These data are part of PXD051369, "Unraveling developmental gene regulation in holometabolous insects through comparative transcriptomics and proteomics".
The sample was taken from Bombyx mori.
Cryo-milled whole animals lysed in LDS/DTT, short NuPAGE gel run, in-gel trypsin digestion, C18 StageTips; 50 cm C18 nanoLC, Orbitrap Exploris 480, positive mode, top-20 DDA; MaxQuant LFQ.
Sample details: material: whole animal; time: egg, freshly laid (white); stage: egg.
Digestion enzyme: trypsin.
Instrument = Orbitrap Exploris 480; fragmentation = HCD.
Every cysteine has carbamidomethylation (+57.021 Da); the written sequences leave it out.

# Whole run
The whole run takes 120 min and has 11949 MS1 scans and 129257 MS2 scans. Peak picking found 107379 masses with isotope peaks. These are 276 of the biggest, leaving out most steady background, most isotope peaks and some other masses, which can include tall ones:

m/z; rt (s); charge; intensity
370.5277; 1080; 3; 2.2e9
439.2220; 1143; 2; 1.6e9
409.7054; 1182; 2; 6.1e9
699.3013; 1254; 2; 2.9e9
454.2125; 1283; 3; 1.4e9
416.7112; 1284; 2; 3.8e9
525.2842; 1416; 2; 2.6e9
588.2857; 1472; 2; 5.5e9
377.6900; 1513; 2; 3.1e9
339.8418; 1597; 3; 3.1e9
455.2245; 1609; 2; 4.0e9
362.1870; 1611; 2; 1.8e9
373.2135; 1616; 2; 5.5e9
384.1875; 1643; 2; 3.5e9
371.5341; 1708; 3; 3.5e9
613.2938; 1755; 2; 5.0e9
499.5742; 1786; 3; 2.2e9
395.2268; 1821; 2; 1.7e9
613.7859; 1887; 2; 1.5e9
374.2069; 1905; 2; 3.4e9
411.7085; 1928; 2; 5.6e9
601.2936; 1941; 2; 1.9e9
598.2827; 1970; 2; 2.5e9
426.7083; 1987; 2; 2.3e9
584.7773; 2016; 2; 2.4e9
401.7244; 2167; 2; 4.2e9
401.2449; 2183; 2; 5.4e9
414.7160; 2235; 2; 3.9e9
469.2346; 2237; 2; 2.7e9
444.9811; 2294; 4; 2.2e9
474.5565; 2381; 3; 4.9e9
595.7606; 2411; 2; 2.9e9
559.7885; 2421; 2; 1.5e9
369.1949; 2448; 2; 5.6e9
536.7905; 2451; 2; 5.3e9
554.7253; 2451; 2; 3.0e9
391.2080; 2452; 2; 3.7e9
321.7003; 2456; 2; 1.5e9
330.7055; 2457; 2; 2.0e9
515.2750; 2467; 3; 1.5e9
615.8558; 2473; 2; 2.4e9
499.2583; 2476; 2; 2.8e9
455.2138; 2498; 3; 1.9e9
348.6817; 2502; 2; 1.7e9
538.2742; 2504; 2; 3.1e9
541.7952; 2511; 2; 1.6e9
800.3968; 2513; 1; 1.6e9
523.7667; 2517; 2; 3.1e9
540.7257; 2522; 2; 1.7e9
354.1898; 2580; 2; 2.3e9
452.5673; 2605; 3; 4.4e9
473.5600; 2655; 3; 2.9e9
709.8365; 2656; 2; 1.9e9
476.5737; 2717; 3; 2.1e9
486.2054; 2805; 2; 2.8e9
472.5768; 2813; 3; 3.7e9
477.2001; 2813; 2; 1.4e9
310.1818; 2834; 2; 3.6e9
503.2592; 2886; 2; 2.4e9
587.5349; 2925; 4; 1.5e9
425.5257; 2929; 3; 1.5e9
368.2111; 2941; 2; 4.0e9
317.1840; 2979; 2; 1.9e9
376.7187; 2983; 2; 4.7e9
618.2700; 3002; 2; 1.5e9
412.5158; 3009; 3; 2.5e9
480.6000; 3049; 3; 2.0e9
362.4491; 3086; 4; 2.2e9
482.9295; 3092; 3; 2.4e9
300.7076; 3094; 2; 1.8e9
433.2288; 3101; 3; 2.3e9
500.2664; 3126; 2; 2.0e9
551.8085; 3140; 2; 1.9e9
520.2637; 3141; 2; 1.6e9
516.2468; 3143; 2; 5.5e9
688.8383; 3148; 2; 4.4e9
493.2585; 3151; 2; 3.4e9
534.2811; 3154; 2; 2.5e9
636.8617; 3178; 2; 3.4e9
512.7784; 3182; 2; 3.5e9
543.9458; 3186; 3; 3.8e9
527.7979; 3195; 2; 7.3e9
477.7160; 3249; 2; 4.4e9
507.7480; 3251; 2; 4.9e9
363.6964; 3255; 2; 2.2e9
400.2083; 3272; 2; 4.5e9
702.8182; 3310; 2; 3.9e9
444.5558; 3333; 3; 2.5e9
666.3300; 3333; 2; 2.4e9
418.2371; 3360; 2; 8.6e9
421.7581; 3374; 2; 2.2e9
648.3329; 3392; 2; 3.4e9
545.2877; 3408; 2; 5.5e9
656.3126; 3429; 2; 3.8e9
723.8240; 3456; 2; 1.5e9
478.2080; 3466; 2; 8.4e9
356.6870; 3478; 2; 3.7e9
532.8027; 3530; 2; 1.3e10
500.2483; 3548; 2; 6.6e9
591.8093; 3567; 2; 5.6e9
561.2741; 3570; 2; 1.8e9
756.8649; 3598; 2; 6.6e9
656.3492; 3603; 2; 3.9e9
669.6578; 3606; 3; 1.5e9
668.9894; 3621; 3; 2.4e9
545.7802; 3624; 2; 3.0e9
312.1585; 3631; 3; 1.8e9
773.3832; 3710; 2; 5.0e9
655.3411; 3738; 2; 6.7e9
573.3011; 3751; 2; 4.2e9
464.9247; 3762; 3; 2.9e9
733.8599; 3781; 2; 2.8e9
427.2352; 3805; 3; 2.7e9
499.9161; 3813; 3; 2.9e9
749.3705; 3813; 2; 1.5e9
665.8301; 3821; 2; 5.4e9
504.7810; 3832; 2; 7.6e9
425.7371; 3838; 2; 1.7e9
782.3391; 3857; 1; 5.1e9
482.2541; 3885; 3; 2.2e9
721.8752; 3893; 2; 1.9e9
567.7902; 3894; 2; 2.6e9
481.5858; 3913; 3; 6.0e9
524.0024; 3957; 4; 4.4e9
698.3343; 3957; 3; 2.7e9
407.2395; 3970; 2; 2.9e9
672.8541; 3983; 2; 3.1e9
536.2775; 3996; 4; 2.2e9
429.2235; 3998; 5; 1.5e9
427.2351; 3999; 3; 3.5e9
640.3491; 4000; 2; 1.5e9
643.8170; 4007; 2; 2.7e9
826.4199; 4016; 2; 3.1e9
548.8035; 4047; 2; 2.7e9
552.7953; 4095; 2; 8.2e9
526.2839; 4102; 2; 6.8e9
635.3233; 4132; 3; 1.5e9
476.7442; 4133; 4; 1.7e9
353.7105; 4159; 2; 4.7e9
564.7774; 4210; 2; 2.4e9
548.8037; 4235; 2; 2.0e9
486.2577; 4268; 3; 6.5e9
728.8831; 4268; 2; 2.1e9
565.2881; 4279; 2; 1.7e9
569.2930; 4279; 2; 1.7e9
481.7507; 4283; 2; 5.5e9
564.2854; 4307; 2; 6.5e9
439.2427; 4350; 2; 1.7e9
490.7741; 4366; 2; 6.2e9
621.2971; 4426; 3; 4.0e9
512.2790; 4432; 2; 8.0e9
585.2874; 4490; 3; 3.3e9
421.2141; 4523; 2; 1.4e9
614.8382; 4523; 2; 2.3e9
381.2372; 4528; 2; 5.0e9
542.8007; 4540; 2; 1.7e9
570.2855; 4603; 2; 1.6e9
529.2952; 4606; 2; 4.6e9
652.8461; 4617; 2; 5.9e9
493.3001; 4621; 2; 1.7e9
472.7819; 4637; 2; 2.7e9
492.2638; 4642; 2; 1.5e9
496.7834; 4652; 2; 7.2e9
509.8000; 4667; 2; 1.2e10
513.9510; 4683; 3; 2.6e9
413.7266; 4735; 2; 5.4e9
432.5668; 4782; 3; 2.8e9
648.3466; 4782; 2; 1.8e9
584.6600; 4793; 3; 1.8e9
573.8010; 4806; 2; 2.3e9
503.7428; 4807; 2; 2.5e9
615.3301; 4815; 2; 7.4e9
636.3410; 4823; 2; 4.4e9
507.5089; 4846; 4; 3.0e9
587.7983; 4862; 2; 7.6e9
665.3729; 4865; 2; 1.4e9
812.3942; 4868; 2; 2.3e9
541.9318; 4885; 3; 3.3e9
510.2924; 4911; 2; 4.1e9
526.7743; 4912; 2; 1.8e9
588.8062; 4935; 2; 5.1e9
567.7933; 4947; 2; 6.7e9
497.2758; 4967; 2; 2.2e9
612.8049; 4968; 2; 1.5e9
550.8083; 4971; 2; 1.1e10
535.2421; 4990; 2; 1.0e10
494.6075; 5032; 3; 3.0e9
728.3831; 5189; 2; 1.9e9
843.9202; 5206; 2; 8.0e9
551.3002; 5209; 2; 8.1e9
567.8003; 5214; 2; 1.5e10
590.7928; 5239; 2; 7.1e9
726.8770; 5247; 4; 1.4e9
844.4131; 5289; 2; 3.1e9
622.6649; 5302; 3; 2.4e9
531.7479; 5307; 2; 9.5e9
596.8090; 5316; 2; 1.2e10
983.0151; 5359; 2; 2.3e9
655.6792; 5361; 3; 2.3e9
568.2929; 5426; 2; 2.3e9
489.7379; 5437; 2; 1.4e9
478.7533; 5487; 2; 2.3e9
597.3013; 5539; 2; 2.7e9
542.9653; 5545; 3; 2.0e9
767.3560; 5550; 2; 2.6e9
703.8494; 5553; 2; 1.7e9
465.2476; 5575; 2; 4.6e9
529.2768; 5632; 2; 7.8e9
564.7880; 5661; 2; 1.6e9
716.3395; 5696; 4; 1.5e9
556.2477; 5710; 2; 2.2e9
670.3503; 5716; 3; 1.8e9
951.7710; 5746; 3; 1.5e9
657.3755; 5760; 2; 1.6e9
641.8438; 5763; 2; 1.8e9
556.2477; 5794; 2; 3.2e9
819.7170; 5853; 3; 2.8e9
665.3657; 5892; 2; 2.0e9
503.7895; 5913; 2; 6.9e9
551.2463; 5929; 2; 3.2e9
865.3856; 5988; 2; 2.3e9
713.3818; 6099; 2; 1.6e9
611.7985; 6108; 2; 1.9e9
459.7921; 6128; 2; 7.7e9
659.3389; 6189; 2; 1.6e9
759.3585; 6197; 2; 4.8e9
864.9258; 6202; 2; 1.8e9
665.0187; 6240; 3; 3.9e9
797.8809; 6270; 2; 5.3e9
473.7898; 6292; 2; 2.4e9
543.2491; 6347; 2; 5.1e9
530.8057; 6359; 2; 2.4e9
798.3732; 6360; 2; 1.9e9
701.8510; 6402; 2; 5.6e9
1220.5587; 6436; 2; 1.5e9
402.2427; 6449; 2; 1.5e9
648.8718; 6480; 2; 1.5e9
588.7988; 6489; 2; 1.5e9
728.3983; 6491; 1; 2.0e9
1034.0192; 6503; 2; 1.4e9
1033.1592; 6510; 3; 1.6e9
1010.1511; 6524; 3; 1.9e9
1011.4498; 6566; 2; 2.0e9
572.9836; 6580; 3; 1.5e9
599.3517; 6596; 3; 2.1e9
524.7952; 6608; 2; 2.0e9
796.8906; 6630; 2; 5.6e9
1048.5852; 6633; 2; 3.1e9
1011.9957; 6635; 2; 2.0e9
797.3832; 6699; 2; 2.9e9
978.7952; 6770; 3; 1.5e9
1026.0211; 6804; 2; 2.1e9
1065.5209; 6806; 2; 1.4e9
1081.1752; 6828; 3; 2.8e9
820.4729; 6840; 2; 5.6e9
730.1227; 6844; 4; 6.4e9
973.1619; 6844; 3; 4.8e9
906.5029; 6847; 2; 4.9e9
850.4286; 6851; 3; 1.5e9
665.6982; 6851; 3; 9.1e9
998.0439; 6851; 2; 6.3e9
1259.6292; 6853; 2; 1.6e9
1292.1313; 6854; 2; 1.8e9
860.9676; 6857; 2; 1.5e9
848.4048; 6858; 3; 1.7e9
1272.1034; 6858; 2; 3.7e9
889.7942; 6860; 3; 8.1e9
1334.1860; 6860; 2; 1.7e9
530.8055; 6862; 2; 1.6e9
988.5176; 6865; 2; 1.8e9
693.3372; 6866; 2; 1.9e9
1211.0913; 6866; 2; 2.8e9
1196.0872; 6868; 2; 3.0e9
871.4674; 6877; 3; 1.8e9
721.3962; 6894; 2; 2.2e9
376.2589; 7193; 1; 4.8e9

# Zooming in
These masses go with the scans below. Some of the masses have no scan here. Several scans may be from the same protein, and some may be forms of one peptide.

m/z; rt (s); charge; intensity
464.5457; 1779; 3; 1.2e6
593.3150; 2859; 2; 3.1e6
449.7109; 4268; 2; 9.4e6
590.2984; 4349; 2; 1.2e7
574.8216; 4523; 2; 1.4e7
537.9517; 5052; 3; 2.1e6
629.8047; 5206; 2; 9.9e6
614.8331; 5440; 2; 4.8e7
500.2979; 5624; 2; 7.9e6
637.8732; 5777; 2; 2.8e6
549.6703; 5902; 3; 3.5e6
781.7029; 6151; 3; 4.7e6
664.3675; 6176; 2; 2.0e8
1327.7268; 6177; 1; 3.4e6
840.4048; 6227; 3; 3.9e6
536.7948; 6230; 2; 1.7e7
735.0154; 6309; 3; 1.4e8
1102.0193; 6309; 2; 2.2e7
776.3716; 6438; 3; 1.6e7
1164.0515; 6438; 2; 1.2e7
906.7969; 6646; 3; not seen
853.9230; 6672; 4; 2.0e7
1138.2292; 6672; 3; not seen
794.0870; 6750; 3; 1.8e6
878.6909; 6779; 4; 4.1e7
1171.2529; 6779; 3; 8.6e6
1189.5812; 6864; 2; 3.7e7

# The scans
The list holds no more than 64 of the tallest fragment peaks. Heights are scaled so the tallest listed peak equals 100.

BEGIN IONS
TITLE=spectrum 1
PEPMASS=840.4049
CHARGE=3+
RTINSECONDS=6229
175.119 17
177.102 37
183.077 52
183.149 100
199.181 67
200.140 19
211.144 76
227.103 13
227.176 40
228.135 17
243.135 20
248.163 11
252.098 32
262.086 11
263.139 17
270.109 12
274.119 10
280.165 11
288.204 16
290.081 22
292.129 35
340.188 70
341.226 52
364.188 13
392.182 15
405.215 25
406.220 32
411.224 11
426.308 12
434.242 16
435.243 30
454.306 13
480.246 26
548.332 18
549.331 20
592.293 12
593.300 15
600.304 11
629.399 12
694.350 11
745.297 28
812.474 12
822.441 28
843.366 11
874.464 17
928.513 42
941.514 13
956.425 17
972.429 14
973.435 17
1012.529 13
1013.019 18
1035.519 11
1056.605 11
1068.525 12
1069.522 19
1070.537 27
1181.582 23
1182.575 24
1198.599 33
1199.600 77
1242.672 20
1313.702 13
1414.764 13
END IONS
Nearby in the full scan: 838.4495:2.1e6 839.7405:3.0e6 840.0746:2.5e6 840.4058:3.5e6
Top hit: GFCEFEGYLTAGEKPSDLVEIR picked at isotope +2 - 90%
Annotated peaks:
y1	175.119
a2	177.102
y2	288.204
y5	629.399
y16^2+	874.464
y8	928.513
y18^2+	1012.529
y9	1056.605
y19-NH3^2+	1068.525
y11	1242.672
y12	1313.702
y13	1414.764

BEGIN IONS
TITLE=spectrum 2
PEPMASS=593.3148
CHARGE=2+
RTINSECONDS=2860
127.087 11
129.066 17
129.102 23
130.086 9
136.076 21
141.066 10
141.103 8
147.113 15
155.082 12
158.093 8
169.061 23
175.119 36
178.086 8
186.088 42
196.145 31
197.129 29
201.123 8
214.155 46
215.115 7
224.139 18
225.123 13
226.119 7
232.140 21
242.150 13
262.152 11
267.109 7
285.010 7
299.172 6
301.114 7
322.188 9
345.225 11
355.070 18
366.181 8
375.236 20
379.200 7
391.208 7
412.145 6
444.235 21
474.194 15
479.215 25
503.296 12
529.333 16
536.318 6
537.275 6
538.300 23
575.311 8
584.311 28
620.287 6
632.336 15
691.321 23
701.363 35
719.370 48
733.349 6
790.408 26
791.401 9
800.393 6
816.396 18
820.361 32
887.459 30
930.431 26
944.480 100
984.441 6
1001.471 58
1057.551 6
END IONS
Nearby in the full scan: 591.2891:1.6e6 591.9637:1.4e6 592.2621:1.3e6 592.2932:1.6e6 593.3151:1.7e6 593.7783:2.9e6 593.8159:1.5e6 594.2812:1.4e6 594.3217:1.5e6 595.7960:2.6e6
Top hit: QLGPASEQSLR - 99%
Annotated peaks:
internal GP-CO	127.087
internal GP	155.082
y1-NH3	158.093
y1	175.119
internal SL	201.123
a2	214.155
b2-H2O	224.139
b2-NH3	225.123
internal GPA	226.119
b2	242.150
b3	299.172
y3	375.236
b4-NH3	379.200
y8^2+	444.235
y4	503.296
parent-H2O^2+	584.311
y5	632.336
y6-H2O	701.363
y6	719.370
y7	790.408
y8	887.459
y9	944.480
Another precursor seems to contribute: DLHEACDLGR/2 at m/z 593.27, with y2 232.140, y3 345.225, y5 620.287, y6 691.321, y7 820.361

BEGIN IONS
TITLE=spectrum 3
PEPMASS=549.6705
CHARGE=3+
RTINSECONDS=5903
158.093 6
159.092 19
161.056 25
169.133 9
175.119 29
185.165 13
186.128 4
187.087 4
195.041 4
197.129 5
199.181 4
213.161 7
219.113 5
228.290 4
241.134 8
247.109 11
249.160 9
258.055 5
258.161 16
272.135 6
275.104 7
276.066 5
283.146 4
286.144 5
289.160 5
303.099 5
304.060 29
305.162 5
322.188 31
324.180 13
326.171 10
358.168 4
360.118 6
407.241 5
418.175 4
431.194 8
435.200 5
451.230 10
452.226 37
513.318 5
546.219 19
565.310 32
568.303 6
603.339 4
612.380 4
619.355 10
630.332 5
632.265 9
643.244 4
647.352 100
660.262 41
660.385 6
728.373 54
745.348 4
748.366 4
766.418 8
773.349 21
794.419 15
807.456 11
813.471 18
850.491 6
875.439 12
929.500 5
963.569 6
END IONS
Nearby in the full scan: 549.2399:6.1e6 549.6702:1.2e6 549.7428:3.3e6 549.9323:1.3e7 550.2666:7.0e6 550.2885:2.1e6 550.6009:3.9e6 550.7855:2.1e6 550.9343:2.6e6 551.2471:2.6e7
Top hit: IVLASSILTHVAAPVR - 90%
Annotated peaks:
y1-NH3	158.093
y1	175.119
a2	185.165
b2	213.161
y5	513.318
y6	612.380
y8	850.491
y9	963.569

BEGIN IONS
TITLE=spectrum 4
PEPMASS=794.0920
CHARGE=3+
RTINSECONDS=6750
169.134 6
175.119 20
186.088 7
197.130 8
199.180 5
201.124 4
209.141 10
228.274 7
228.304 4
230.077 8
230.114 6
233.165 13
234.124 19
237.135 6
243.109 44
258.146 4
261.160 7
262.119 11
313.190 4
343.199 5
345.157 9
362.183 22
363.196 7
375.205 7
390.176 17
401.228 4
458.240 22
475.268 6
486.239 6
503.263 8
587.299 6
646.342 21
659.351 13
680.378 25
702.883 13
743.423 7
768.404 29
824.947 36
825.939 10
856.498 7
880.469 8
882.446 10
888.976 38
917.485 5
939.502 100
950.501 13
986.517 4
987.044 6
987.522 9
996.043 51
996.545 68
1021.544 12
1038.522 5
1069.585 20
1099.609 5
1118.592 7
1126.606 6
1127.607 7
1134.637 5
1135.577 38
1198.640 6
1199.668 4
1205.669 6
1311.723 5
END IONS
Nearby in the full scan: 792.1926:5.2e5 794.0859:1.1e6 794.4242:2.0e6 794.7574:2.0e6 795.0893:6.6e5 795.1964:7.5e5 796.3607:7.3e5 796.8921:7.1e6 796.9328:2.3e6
Top hit: GANFLTQLMLRPGVSDLTGSFR - 90%
Annotated peaks:
y1	175.119
internal AN	186.088
internal TQ	230.114
internal FL-CO	233.165
internal NF-CO	234.124
b3	243.109
internal FL	261.160
internal NF	262.119
internal LTQ	343.199
a4	362.183
internal NFL	375.205
b4	390.176
a5	475.268
b5-NH3	486.239
b5	503.263
y12^2+	646.342
y6	680.378
y13^2+	702.883
y14^2+	768.404
y15^2+	824.947
y16-NH3^2+	880.469
y16^2+	888.976
y17^2+	939.502
b19^2+	986.517
y18-H2O^2+	987.044
y18-NH3^2+	987.522
y18^2+	996.043
y18^2+ M+1	996.545
y10	1038.522
y19^2+	1069.585
y20^2+	1126.606
y11	1135.577

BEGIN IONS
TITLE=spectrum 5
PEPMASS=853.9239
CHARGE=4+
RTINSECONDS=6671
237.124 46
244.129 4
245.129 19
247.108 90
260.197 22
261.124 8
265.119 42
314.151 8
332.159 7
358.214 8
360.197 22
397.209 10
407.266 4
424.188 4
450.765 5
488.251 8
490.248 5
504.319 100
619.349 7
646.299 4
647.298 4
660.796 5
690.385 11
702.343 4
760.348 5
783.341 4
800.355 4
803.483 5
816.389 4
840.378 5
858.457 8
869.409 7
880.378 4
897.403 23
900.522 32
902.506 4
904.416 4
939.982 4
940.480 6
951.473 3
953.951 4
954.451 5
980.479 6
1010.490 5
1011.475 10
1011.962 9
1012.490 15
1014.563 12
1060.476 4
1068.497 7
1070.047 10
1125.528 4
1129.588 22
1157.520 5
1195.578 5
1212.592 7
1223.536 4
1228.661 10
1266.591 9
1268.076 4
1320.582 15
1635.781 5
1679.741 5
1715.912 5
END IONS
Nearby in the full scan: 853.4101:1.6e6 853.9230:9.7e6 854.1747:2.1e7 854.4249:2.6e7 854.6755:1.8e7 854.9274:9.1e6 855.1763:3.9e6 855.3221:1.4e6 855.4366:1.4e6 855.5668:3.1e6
Top hit: YTLPSFWQNHPYYPFDKVDNPIADPFIK - 99%
Annotated peaks:
a2	237.124
internal DK	244.129
internal PF	245.129
b2-H2O	247.108
y2	260.197
internal PY	261.124
b2	265.119
internal PSF-H2O	314.151
internal PSF	332.159
internal PFI	358.214
b3-H2O	360.197
internal PIAD	397.209
y3	407.266
internal PYY	424.188
y8^2+	450.765
internal PFDK	488.251
y4	504.319
y5	619.349
internal PSFWQ	646.299
y6	690.385
internal PFDKVD	702.343
internal PSFWQN	760.348
internal PYYPFD	783.341
y15^2+	858.457
y8	900.522
y16^2+	939.982
y16^2+ M+1	940.480
y25^3+	1012.490
y9	1014.563
y18^2+	1070.047
y10	1129.588
y11	1228.661
y15	1715.912

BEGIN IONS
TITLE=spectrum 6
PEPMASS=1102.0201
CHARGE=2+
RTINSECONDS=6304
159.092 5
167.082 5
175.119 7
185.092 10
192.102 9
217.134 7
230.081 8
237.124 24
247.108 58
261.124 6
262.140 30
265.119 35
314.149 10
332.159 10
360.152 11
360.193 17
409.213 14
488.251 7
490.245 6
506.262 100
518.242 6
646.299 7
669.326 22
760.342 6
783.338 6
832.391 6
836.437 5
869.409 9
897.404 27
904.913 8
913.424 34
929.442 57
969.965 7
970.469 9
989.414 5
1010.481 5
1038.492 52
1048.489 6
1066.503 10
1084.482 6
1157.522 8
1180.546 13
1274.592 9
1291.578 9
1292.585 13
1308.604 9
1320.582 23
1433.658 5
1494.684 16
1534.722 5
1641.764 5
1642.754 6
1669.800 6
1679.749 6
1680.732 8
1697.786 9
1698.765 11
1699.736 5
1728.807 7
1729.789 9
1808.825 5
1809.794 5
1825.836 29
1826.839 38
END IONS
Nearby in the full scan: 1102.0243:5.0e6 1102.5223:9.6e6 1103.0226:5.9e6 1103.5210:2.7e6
Top hit: YTLPSFWQNHPYYPFDK - 99%
Annotated peaks:
imm W	159.092
internal PS-H2O	167.082
internal PS	185.092
a2	237.124
b2-H2O	247.108
internal PY	261.124
y2	262.140
b2	265.119
internal PSF-H2O	314.149
internal PSF	332.159
b3-H2O	360.193
y3	409.213
y4-H2O	488.251
y4	506.262
internal PSFW	518.242
internal PSFWQ	646.299
y5	669.326
internal PSFWQN	760.342
internal PYYPFD	783.338
y6	832.391
y14-NH3^2+	904.913
y14^2+	913.424
y7	929.442
y15^2+	969.965
y15^2+ M+1	970.469
y8-H2O	1048.489
y8	1066.503
y9	1180.546
b10	1274.592
y10-NH3	1291.578
y10-NH3 M+1	1292.585
y10	1308.604
y11	1494.684
b12	1534.722
y12	1641.764
y12 M+1	1642.754
b13	1697.786
y14-NH3	1808.825
y14	1825.836
y14 M+1	1826.839

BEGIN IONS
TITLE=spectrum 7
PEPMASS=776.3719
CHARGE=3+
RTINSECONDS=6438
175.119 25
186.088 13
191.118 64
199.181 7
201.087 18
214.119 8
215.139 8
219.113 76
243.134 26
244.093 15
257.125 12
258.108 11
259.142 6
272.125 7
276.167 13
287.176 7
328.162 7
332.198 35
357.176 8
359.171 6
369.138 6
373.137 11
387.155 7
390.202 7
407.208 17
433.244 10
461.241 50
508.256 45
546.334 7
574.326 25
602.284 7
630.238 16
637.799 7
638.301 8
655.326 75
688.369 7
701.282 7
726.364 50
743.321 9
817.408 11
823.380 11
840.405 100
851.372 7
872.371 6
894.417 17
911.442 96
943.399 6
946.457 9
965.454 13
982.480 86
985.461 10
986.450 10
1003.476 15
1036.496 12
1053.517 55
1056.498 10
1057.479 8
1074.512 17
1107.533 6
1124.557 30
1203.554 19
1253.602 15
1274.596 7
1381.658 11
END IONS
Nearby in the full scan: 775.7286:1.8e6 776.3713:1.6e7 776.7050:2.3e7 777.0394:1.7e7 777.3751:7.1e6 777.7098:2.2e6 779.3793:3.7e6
Top hit: AFIEINEEGAEAAAANAFTMTR - 99%
Annotated peaks:
y1	175.119
internal AN	186.088
a2	191.118
internal AE	201.087
internal AAA	214.119
internal IE-CO	215.139
b2	219.113
internal IE	243.134
internal NE	244.093
internal AAN	257.125
internal EGA	258.108
y2-NH3	259.142
internal AEA	272.125
y2	276.167
y5^2+	328.162
b3	332.198
internal EIN	357.176
internal NEE	373.137
internal EEGA	387.155
internal FIE	390.202
y3	407.208
a4	433.244
b4	461.241
y4	508.256
a5	546.334
b5	574.326
y5-NH3	638.301
y5	655.326
b6	688.369
y6	726.364
b7	817.408
y7-NH3	823.380
y7	840.405
y8-NH3	894.417
y8	911.442
b8	946.457
y9-NH3	965.454
y9	982.480
b9-H2O	985.461
b9-NH3	986.450
b9	1003.476
y10-NH3	1036.496
y10	1053.517
b10-H2O	1056.498
b10-NH3	1057.479
b10	1074.512
y11-NH3	1107.533
y11	1124.557
b11	1203.554
y12	1253.602
b12	1274.596
y14	1381.658

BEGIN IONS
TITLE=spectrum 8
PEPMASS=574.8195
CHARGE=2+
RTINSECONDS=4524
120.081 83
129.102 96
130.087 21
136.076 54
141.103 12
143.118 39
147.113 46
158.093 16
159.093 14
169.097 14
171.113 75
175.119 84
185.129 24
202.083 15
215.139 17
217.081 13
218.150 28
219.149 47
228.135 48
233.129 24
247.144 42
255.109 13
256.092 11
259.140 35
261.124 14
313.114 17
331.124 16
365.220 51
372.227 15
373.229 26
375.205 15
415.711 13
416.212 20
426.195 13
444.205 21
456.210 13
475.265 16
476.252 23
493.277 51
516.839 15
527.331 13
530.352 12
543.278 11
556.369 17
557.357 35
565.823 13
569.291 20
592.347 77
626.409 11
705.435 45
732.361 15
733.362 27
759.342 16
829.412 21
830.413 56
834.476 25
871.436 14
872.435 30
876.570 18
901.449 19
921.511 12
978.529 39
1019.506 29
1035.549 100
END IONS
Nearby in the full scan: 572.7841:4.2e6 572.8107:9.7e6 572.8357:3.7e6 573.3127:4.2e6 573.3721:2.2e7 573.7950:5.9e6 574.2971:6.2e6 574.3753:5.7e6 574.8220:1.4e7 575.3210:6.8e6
Top hit: LGGSEIVQFAK - 99%
Annotated peaks:
imm F	120.081
y1-H2O	129.102
y1-NH3	130.087
a2	143.118
y1	147.113
b2	171.113
internal GGS	202.083
internal SE	217.081
y2	218.150
b3	228.135
internal GGSE	331.124
y3	365.220
internal VQF	375.205
a5	416.212
b5-H2O	426.195
b5	444.205
y4-H2O	475.265
y4-NH3	476.252
y4	493.277
y5	592.347
y6	705.435
y7	834.476
y8	921.511
y9	978.529
y10	1035.549

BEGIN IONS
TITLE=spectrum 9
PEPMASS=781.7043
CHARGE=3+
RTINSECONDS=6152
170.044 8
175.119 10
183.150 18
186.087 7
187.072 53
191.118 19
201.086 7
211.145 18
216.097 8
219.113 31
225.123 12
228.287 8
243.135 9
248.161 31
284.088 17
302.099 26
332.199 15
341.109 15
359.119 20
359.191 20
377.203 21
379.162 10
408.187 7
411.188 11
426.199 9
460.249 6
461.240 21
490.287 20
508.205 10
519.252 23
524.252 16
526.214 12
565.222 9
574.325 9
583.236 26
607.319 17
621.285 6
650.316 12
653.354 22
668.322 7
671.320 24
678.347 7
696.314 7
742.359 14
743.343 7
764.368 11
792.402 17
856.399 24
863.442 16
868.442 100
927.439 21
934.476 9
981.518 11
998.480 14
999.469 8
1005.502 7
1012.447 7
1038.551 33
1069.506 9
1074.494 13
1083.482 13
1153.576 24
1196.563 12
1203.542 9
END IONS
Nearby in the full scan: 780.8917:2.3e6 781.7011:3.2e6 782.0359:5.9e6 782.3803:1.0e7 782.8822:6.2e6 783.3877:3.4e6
Compared with scan 7, the neutral mass is about 16.00 Da heavier. Recurring here: scan 7's b2, b3, b4, b5, b11 and y1. Shifted by that mass: that scan's y4 to 524.252, y5 to 671.320, y6 to 742.359, y7 to 856.399, y8 to 927.439.
Top hit: AFIEINEEGAEAAAANAFTM(ox)TR - 99%
Annotated peaks:
y1	175.119
a2	191.118
b2	219.113
b3	332.199
y4-CH4SO	460.249
b4	461.240
y4	524.252
b5	574.325
y5-CH4SO	607.319
y5	671.320
y6	742.359
y7-CH4SO	792.402
y7	856.399
y8-CH4SO	863.442
y8	927.439
y9-CH4SO	934.476
y9	998.480
y10	1069.506
b11	1203.542

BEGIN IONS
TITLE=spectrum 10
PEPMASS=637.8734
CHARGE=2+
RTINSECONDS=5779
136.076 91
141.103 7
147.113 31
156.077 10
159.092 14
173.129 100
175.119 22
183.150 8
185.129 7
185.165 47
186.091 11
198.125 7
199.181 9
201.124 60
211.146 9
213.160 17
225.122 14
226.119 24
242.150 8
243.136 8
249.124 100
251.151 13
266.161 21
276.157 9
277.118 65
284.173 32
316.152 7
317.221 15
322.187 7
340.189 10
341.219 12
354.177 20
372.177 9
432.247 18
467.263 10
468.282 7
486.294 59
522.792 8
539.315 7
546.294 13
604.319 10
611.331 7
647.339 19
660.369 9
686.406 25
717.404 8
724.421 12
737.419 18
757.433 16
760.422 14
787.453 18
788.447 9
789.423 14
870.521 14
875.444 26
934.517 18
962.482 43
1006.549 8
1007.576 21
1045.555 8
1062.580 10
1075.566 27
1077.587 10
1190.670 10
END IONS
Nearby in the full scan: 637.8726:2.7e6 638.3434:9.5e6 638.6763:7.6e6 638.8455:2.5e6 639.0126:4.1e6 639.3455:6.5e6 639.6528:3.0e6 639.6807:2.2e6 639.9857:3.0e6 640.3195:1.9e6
Top hit: VIQFTSLPLEK - 99%
Annotated peaks:
y1	147.113
a2	185.165
b2	213.160
y2	276.157
internal PLE	340.189
b3	341.219
y4-H2O	468.282
y4	486.294
y9-H2O^2+	522.792
y6	686.406
y7	787.453
y8	934.517
y9-NH3	1045.555
y9	1062.580

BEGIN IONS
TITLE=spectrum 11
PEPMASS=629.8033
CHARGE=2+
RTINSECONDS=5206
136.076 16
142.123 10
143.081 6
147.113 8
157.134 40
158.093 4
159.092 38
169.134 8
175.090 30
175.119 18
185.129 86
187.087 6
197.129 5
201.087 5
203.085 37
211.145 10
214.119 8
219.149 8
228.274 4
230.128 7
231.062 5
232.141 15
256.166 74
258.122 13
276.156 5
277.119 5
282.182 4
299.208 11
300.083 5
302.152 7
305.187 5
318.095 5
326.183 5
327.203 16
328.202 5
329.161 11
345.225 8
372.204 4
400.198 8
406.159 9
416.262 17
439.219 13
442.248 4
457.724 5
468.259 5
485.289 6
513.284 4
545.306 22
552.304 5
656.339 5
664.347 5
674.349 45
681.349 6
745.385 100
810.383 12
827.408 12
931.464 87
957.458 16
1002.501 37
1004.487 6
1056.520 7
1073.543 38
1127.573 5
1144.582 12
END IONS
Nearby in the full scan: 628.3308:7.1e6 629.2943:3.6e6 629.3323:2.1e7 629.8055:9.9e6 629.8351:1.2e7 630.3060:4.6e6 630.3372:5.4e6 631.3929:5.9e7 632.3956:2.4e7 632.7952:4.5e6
Top hit: MAVFEEIYEK - 99%
Annotated peaks:
imm Y	136.076
y1	147.113
a2	175.090
b2	203.085
y2	276.156
b3	302.152
y3	439.219
y4	552.304
y5	681.349
y6	810.383
y7	957.458
y8	1056.520
y9	1127.573
Another precursor seems to contribute: LAAAWAEEALGR/2 at m/z 629.33, with y1 175.119, b2 185.129, y2 232.141, b3 256.166, b4 327.203, y3 345.225, y4 416.262, b5 513.284, y5 545.306, y6 674.349, y7 745.385, y8 931.464, y9 1002.501, y10 1073.543, y11 1144.582

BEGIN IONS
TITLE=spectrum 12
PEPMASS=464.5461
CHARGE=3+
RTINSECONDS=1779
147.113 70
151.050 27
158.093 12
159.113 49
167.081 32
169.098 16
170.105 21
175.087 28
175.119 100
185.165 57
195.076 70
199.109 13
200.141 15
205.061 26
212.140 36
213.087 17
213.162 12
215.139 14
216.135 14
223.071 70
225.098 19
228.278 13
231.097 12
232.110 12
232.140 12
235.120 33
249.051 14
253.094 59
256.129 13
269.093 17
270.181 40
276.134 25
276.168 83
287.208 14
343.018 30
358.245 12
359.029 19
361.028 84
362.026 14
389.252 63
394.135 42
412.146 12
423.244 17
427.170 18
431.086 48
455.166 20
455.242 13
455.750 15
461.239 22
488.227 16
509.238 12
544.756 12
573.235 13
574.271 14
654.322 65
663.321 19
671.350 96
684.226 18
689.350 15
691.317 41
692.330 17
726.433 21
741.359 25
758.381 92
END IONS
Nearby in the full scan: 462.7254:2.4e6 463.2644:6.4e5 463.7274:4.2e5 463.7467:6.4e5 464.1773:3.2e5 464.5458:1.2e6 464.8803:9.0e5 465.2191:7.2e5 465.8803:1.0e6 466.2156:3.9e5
Top hit: not identified

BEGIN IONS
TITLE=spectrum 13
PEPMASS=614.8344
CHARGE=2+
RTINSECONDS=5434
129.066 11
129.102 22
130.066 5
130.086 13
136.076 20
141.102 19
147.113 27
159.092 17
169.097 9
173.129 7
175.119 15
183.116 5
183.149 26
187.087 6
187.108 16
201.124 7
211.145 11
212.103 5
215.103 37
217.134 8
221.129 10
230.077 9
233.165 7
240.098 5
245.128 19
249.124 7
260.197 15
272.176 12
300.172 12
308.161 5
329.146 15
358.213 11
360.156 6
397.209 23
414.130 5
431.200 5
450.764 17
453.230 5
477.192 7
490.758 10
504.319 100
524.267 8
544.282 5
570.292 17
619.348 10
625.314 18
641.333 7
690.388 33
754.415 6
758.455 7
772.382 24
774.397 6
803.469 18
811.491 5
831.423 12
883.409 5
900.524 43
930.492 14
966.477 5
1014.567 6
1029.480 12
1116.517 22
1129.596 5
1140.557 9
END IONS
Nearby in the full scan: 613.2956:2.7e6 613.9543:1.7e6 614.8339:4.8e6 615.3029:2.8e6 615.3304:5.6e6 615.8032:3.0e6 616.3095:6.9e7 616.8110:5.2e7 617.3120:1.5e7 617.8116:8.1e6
Against scan 5, the neutral mass is about 2184.01 Da lighter. The peaks in common include that scan's y2, y4, y5, y6, y8, y8^2+, y9 and y10.
Top hit: VDNPIADPFIK - 99%
Annotated peaks:
y1-H2O	129.102
y1-NH3	130.086
y1	147.113
internal PI-CO	183.149
a2	187.108
internal PI	211.145
internal NP	212.103
b2	215.103
internal PF-CO	217.134
internal DN	230.077
internal PF	245.128
y2	260.197
b3	329.146
internal PFI	358.213
internal DPF	360.156
internal PIAD	397.209
y8^2+	450.764
y4	504.319
y5	619.348
internal PIADPF	641.333
y6	690.388
y7	803.469
y8	900.524
y9	1014.567
y10	1129.596

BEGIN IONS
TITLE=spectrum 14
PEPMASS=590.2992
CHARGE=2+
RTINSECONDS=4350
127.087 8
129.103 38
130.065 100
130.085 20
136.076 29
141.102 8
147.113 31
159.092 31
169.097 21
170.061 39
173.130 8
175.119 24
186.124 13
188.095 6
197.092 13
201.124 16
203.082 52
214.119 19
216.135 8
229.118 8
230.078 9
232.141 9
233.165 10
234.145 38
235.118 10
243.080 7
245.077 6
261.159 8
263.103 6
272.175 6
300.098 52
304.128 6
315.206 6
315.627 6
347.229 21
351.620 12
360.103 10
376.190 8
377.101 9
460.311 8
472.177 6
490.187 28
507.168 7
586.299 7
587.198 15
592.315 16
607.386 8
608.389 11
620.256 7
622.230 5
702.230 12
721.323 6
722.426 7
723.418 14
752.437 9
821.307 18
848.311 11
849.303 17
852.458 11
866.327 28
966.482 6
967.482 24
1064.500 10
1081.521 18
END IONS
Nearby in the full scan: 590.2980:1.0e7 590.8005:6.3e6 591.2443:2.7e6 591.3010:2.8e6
Top hit: VNDEDFLISK - 99%
Annotated peaks:
y1-H2O	129.103
y1-NH3	130.085
y1	147.113
a2	186.124
b2-NH3	197.092
b2	214.119
y2-H2O	216.135
y2	234.145
y3	347.229
y4	460.311
y5	607.386
y8	966.482

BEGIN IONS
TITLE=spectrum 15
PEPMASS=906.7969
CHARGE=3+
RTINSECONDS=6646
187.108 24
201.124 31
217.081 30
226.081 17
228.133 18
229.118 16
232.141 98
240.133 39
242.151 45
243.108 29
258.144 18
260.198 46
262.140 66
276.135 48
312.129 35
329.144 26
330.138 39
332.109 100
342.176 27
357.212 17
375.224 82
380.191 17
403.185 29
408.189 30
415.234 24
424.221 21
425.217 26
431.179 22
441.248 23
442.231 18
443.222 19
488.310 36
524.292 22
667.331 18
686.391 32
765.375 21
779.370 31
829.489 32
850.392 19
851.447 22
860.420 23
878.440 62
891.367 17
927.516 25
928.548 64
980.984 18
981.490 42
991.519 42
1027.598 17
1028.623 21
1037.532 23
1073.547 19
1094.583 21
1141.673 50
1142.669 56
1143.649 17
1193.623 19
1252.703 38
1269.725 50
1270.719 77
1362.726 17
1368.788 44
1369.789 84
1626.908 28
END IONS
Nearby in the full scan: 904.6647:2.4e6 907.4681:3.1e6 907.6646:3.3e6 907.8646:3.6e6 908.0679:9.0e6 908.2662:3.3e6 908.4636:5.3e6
Top hit: GLFQQAILQSGSSLNHWAIEYDIK - 90%
Annotated peaks:
y2	260.198
y3-H2O	357.212
y3	375.224
y5	667.331
y7	851.447
y15^2+	860.420
y17^2+	980.984
y8	1037.532

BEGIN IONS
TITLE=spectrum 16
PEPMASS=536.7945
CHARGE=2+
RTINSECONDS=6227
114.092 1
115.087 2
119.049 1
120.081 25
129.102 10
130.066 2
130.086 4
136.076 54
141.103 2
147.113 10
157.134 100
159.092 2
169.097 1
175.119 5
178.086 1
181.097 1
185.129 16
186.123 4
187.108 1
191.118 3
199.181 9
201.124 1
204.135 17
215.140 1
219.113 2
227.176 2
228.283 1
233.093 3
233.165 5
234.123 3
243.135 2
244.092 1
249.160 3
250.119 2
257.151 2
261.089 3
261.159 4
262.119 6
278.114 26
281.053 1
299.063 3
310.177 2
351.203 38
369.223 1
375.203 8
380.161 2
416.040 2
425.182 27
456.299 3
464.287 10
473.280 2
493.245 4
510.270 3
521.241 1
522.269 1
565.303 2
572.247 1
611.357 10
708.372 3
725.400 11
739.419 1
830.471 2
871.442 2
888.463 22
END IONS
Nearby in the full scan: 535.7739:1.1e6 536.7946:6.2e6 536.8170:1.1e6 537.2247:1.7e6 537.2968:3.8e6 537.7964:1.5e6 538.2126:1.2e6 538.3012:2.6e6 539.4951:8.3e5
Top hit: AIYNFIFGK - 99%
Annotated peaks:
imm F	120.081
y1-H2O	129.102
y1-NH3	130.086
imm Y	136.076
y1	147.113
a2	157.134
b2	185.129
y2-H2O	186.123
y2-NH3	187.108
y2	204.135
internal FI-CO	233.165
internal NF-CO	234.123
internal YN-CO	250.119
internal FI	261.159
internal NF	262.119
internal YN	278.114
y3	351.203
internal NFI	375.203
internal YNF	425.182
y4	464.287
internal NFIF	522.269
y5	611.357
y6-NH3	708.372
y6	725.400
y7-NH3	871.442
y7	888.463

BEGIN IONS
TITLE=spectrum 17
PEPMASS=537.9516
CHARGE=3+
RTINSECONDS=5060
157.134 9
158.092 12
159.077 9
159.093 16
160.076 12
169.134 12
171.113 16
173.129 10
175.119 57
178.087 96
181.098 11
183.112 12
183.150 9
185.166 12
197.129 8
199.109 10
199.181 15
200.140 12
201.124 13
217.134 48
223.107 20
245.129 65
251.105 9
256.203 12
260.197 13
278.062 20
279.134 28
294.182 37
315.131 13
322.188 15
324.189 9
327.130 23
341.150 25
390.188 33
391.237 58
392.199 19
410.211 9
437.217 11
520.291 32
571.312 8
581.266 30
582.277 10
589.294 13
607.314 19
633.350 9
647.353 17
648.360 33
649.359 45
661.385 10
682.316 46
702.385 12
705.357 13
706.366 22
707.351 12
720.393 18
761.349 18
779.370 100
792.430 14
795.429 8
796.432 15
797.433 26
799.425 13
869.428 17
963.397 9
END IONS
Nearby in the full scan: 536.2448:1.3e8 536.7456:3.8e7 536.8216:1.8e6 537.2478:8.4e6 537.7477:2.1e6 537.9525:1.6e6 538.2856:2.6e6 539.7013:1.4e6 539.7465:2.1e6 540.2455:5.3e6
Top hit: DKYSILLPTYNER - 99%
Annotated peaks:
y1-NH3	158.092
y1	175.119
y6^2+	390.188
y4	581.266
b5-H2O	589.294
b5	607.314
y5	682.316
b6-H2O	702.385
b6	720.393
y6	779.370

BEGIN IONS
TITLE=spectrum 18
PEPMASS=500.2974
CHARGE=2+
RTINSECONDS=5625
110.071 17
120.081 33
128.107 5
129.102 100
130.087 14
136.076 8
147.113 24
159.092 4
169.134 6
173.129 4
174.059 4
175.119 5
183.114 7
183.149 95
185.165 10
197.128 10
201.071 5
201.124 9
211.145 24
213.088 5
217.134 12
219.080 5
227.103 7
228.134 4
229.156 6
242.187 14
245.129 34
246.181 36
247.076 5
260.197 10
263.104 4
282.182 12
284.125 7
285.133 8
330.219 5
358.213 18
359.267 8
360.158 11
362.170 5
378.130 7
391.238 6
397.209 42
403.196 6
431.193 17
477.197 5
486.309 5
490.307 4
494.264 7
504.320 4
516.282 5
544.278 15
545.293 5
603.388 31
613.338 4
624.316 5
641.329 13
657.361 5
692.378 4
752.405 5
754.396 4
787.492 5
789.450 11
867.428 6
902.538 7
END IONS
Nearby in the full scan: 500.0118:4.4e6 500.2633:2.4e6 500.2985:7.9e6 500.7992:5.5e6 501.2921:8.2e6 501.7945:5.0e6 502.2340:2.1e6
Top hit: PIADPFIKV - 99%
Annotated peaks:
imm F	120.081
a2	183.149
b2	211.145
y2-NH3	229.156
y2	246.181
b3	282.182
internal ADP	284.125
internal PFI	358.213
y3	359.267
internal DPF	360.158
b4	397.209
internal ADPF	431.193
internal PFIK	486.309
b5	494.264
y5	603.388
a6	613.338
b6	641.329
y7	789.450
y8	902.538

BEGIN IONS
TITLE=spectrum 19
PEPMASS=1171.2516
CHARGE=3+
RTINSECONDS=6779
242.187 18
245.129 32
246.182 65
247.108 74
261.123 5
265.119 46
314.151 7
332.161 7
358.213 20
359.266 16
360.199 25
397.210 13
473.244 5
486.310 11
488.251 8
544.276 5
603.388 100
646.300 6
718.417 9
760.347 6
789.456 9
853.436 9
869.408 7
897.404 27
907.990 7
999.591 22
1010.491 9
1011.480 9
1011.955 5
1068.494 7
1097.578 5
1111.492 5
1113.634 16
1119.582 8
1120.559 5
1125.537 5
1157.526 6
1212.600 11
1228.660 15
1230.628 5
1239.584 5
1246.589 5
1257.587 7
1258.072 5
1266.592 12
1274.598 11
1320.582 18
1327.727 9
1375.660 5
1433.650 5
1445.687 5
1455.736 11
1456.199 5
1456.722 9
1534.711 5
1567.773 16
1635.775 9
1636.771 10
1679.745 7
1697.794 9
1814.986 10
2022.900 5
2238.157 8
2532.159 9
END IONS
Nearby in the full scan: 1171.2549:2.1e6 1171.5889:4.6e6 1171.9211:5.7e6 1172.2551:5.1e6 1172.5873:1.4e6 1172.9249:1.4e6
Relative to scan 5, this peptide measures about 99.07 Da heavier. The peaks in common include scan 5's b2. Shifted by that mass: that scan's y2 to 359.266 (y3 here), y4 to 603.388 (y5 here), y5 to 718.417 (y6 here), y6 to 789.456 (y7 here), y8 to 999.591 (y9 here).
Top hit: YTLPSFWQNHPYYPFDKVDNPIADPFIKV - 99%
Annotated peaks:
internal IK	242.187
internal PF	245.129
y2	246.182
b2-H2O	247.108
internal PY	261.123
b2	265.119
internal PSF-H2O	314.151
internal PSF	332.161
internal PFI	358.213
y3	359.266
internal PIAD	397.210
internal DPFI	473.244
internal PFIK	486.310
internal PFDK	488.251
b5-H2O	544.276
y5	603.388
internal PSFWQ	646.300
y6	718.417
internal PSFWQN	760.347
y7	789.456
y16^2+	907.990
y9	999.591
y10	1113.634
y19^2+	1119.582
y11	1228.660
b10	1274.598
y12	1327.727
b12	1534.711
y26^2+	1567.773
b13	1697.794
y16	1814.986
y19	2238.157

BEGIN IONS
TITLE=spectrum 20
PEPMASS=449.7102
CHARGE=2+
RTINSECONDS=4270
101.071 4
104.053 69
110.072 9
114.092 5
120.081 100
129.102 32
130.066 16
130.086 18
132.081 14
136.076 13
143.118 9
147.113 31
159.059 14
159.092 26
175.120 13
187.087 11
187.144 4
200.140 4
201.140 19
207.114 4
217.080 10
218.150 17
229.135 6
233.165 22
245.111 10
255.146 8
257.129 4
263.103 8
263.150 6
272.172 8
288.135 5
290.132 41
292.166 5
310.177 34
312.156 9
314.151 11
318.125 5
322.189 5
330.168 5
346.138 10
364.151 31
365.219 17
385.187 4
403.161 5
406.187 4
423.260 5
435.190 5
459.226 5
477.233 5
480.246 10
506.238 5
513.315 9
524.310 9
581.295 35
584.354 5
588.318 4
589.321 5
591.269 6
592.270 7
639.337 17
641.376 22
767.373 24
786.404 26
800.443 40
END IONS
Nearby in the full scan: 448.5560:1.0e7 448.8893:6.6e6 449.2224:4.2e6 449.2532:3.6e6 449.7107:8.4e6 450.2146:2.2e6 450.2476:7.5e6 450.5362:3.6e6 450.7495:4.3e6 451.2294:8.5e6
Top hit: MWTDFAK - 99%
Annotated peaks:
imm M	104.053
imm F	120.081
y1-H2O	129.102
y1-NH3	130.086
y1	147.113
imm W	159.092
y2-H2O	200.140
internal TD	217.080
y2	218.150
internal DF	263.103
internal WT	288.135
a2	290.132
b2	318.125
internal TDF-H2O	346.138
internal TDF	364.151
y3	365.219
internal WTD	403.161
internal TDFA	435.190
y4	480.246
y5	581.295
y6	767.373
Another precursor seems to contribute: IFDTIYK/2 at m/z 450.25, with y2 310.177, y3 423.260, b4 477.233, y4 524.310, y5 639.337, y6 786.404

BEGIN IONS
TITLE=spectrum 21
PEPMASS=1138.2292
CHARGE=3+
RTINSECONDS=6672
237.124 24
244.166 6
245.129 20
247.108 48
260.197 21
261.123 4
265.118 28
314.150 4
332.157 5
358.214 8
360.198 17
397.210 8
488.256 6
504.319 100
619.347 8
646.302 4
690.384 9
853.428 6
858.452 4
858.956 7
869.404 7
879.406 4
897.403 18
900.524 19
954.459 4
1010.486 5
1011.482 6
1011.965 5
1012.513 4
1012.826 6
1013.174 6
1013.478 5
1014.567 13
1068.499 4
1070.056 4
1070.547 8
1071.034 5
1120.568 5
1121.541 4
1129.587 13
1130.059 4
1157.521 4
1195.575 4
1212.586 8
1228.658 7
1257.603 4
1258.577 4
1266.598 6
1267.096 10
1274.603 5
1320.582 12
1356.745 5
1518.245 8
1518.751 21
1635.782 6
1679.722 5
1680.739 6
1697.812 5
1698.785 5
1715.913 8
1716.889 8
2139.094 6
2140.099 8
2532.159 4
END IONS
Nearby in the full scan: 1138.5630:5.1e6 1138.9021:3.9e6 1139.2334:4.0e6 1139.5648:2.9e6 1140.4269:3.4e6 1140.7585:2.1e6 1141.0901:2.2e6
The same neutral mass as scan 5, in a different charge state and at about the same time. Recurring here: that scan's y6, y8, y9, y10, y11, y15, y15^2+ and y18^2+.
Top hit: YTLPSFWQNHPYYPFDKVDNPIADPFIK - 99%
Annotated peaks:
a2	237.124
internal PF	245.129
b2-H2O	247.108
y2	260.197
internal PY	261.123
b2	265.118
internal PFI	358.214
b3-H2O	360.198
internal PIAD	397.210
y4	504.319
y5	619.347
internal PSFWQ	646.302
y6	690.384
y15^2+	858.452
y15^2+ M+1	858.956
y8	900.524
y17-H2O^2+	1012.513
y9	1014.567
y18^2+	1070.056
y10	1129.587
y19-NH3^2+	1130.059
y11	1228.658
b10	1274.603
y12	1356.745
y25^2+	1518.245
y25^2+ M+1	1518.751
b13-NH3	1680.739
y15	1715.913
y18	2139.094
y18 M+1	2140.099

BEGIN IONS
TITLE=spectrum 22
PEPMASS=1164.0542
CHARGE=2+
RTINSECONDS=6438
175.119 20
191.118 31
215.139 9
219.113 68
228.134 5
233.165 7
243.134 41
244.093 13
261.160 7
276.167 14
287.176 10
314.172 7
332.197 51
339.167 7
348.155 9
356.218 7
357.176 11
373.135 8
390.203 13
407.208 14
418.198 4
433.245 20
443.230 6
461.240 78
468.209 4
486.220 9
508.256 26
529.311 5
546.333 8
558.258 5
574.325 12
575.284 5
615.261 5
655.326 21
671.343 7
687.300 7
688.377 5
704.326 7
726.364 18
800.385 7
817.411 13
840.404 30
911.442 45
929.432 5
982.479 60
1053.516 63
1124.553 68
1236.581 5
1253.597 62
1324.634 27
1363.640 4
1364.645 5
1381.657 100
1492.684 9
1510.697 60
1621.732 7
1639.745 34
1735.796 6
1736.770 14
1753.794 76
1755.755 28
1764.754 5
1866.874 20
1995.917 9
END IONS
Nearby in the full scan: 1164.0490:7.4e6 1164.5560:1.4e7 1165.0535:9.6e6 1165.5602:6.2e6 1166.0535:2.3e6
The same neutral mass as scan 7, at another charge and at about the same time. The peaks in common include scan 7's y6, y7, y8, y9, y10, y11, y12 and y14.
Top hit: AFIEINEEGAEAAAANAFTMTR - 99%
Annotated peaks:
y1	175.119
a2	191.118
internal IE-CO	215.139
b2	219.113
internal IN	228.134
internal FI-CO	233.165
internal IE	243.134
internal NE	244.093
internal FI	261.160
y2	276.167
b3	332.197
internal EIN-H2O	339.167
internal IEI	356.218
internal EIN	357.176
internal NEE	373.135
internal FIE	390.203
y3	407.208
a4	433.245
b4-H2O	443.230
b4	461.240
internal EINE	486.220
y4	508.256
a5	546.333
b5	574.325
y5	655.326
b6-NH3	671.343
y6	726.364
b7-NH3	800.385
b7	817.411
y7	840.404
y8	911.442
b8-NH3	929.432
y9	982.479
y10	1053.516
y11	1124.553
y12-NH3	1236.581
y12	1253.597
y13	1324.634
y14-H2O	1363.640
y14-H2O M+1	1364.645
y14	1381.657
y15-H2O	1492.684
y15	1510.697
y16-H2O	1621.732
y16	1639.745
y17-NH3	1736.770
y17	1753.794
y18	1866.874
y19	1995.917

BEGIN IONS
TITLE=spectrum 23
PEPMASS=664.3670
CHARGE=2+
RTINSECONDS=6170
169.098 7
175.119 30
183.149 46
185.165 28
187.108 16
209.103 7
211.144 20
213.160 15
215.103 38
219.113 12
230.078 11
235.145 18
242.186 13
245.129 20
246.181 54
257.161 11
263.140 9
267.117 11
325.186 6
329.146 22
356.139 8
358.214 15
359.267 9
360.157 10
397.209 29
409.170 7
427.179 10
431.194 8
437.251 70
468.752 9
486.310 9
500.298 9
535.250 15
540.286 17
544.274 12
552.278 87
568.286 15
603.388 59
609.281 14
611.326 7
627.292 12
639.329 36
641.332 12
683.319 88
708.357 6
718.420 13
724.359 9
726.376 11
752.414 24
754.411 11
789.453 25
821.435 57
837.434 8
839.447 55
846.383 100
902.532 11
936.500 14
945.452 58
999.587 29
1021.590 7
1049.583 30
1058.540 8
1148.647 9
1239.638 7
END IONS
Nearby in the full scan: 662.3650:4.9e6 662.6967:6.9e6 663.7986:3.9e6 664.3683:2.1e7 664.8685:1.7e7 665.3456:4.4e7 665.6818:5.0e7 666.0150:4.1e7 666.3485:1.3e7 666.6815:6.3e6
Relative to scan 13, this peptide measures about 99.07 Da heavier. Recurring here: scan 13's b2 and b3. Moved by the same mass: scan 13's y1 to 246.181 (y2 here), y2 to 359.267 (y3 here), y4 to 603.388 (y5 here), y5 to 718.420 (y6 here), y6 to 789.453 (y7 here).
Top hit: VDNPIADPFIKV - 99%
Annotated peaks:
a2	187.108
b2	215.103
y2	246.181
internal NPI	325.186
b3	329.146
internal PFI	358.214
y3	359.267
internal DPF	360.157
internal PIAD	397.209
b4-NH3	409.170
internal ADPF	431.194
internal PFIK	486.310
y9^2+	500.298
y5	603.388
internal PIADPF	641.332
y6	718.420
y7	789.453
y8	902.532
y9	999.587

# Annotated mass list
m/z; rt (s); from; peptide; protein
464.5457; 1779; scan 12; unknown; -
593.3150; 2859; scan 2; QLGPASEQSLR; Multidrug resistance-associated protein 4-like (A0A8R2DLJ9)
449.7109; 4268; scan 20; MWTDFAK; Carboxylesterase (Q2F622)
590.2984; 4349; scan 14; VNDEDFLISK; Carboxylesterase (Q2F622)
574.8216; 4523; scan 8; LGGSEIVQFAK; Dolichol-phosphate mannosyltransferase subunit 1 (Q1HPN8)
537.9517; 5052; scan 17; DKYSILLPTYNER; Dolichol-phosphate mannosyltransferase subunit 1 (Q1HPN8)
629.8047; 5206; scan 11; MAVFEEIYEK; Carboxylesterase (Q2F622)
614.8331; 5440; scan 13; VDNPIADPFIK; 3DE-3beta-reductase (A0A1B2G267)
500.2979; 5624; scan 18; PIADPFIKV; 3DE-3beta-reductase (A0A1B2G267)
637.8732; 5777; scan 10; VIQFTSLPLEK; Multidrug resistance-associated protein 4-like (A0A8R2DLJ9)
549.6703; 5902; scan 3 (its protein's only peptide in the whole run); IVLASSILTHVAAPVR; D-beta-hydroxybutyrate dehydrogenase, mitochondrial (A0A8R2M7P5) (rests on one peptide)
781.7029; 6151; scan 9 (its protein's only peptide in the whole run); AFIEINEEGAEAAAANAFTM(ox)TR; Antitrypsin (P22922) (rests on one peptide)
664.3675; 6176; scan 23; VDNPIADPFIKV; 3DE-3beta-reductase (A0A1B2G267)
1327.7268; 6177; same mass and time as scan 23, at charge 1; VDNPIADPFIKV; 3DE-3beta-reductase (A0A1B2G267)
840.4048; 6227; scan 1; GFCEFEGYLTAGEKPSDLVEIR picked at isotope +2; Carboxylesterase (Q2F622)
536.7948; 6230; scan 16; AIYNFIFGK; Carboxylesterase (Q2F622)
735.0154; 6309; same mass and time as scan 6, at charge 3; YTLPSFWQNHPYYPFDK; 3DE-3beta-reductase (A0A1B2G267)
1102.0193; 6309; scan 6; YTLPSFWQNHPYYPFDK; 3DE-3beta-reductase (A0A1B2G267)
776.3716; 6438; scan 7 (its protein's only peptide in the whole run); AFIEINEEGAEAAAANAFTMTR; Antitrypsin (P22922) (rests on one peptide)
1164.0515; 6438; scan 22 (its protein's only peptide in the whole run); AFIEINEEGAEAAAANAFTMTR; Antitrypsin (P22922) (rests on one peptide)
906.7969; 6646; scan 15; GLFQQAILQSGSSLNHWAIEYDIK; Carboxylesterase (Q2F622)
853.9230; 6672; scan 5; YTLPSFWQNHPYYPFDKVDNPIADPFIK; 3DE-3beta-reductase (A0A1B2G267)
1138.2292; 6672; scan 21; YTLPSFWQNHPYYPFDKVDNPIADPFIK; 3DE-3beta-reductase (A0A1B2G267)
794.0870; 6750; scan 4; GANFLTQLMLRPGVSDLTGSFR; Dolichol-phosphate mannosyltransferase subunit 1 (Q1HPN8)
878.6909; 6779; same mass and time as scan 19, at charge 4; YTLPSFWQNHPYYPFDKVDNPIADPFIKV; 3DE-3beta-reductase (A0A1B2G267)
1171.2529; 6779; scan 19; YTLPSFWQNHPYYPFDKVDNPIADPFIKV; 3DE-3beta-reductase (A0A1B2G267)
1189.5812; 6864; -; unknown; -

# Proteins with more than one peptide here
- Scans 1, 11, 14, 15, 16 and 20: 6 peptides of Carboxylesterase (692864, Q2F622). These scans cover residues 223-246, 267-275, 336-357, 464-473, 478-484 and 528-537 of its 540 residues.
- Scans 2 and 10: 2 peptides of Multidrug resistance-associated protein 4-like (A0A8R2DLJ9). These scans cover residues 1074-1084 and 1330-1340 of its 1363 residues.
- Scans 4, 8 and 17: 3 peptides of Dolichol-phosphate mannosyltransferase subunit 1 (733008, Q1HPN8). These scans cover residues 11-23, 153-174 and 227-237 of its 246 residues.
- Scans 5, 6, 13, 18, 19, 21 and 23: 6 peptides of 3DE-3beta-reductase (101735876, A0A1B2G267). These scans cover residues 315-343 of its 343 residues.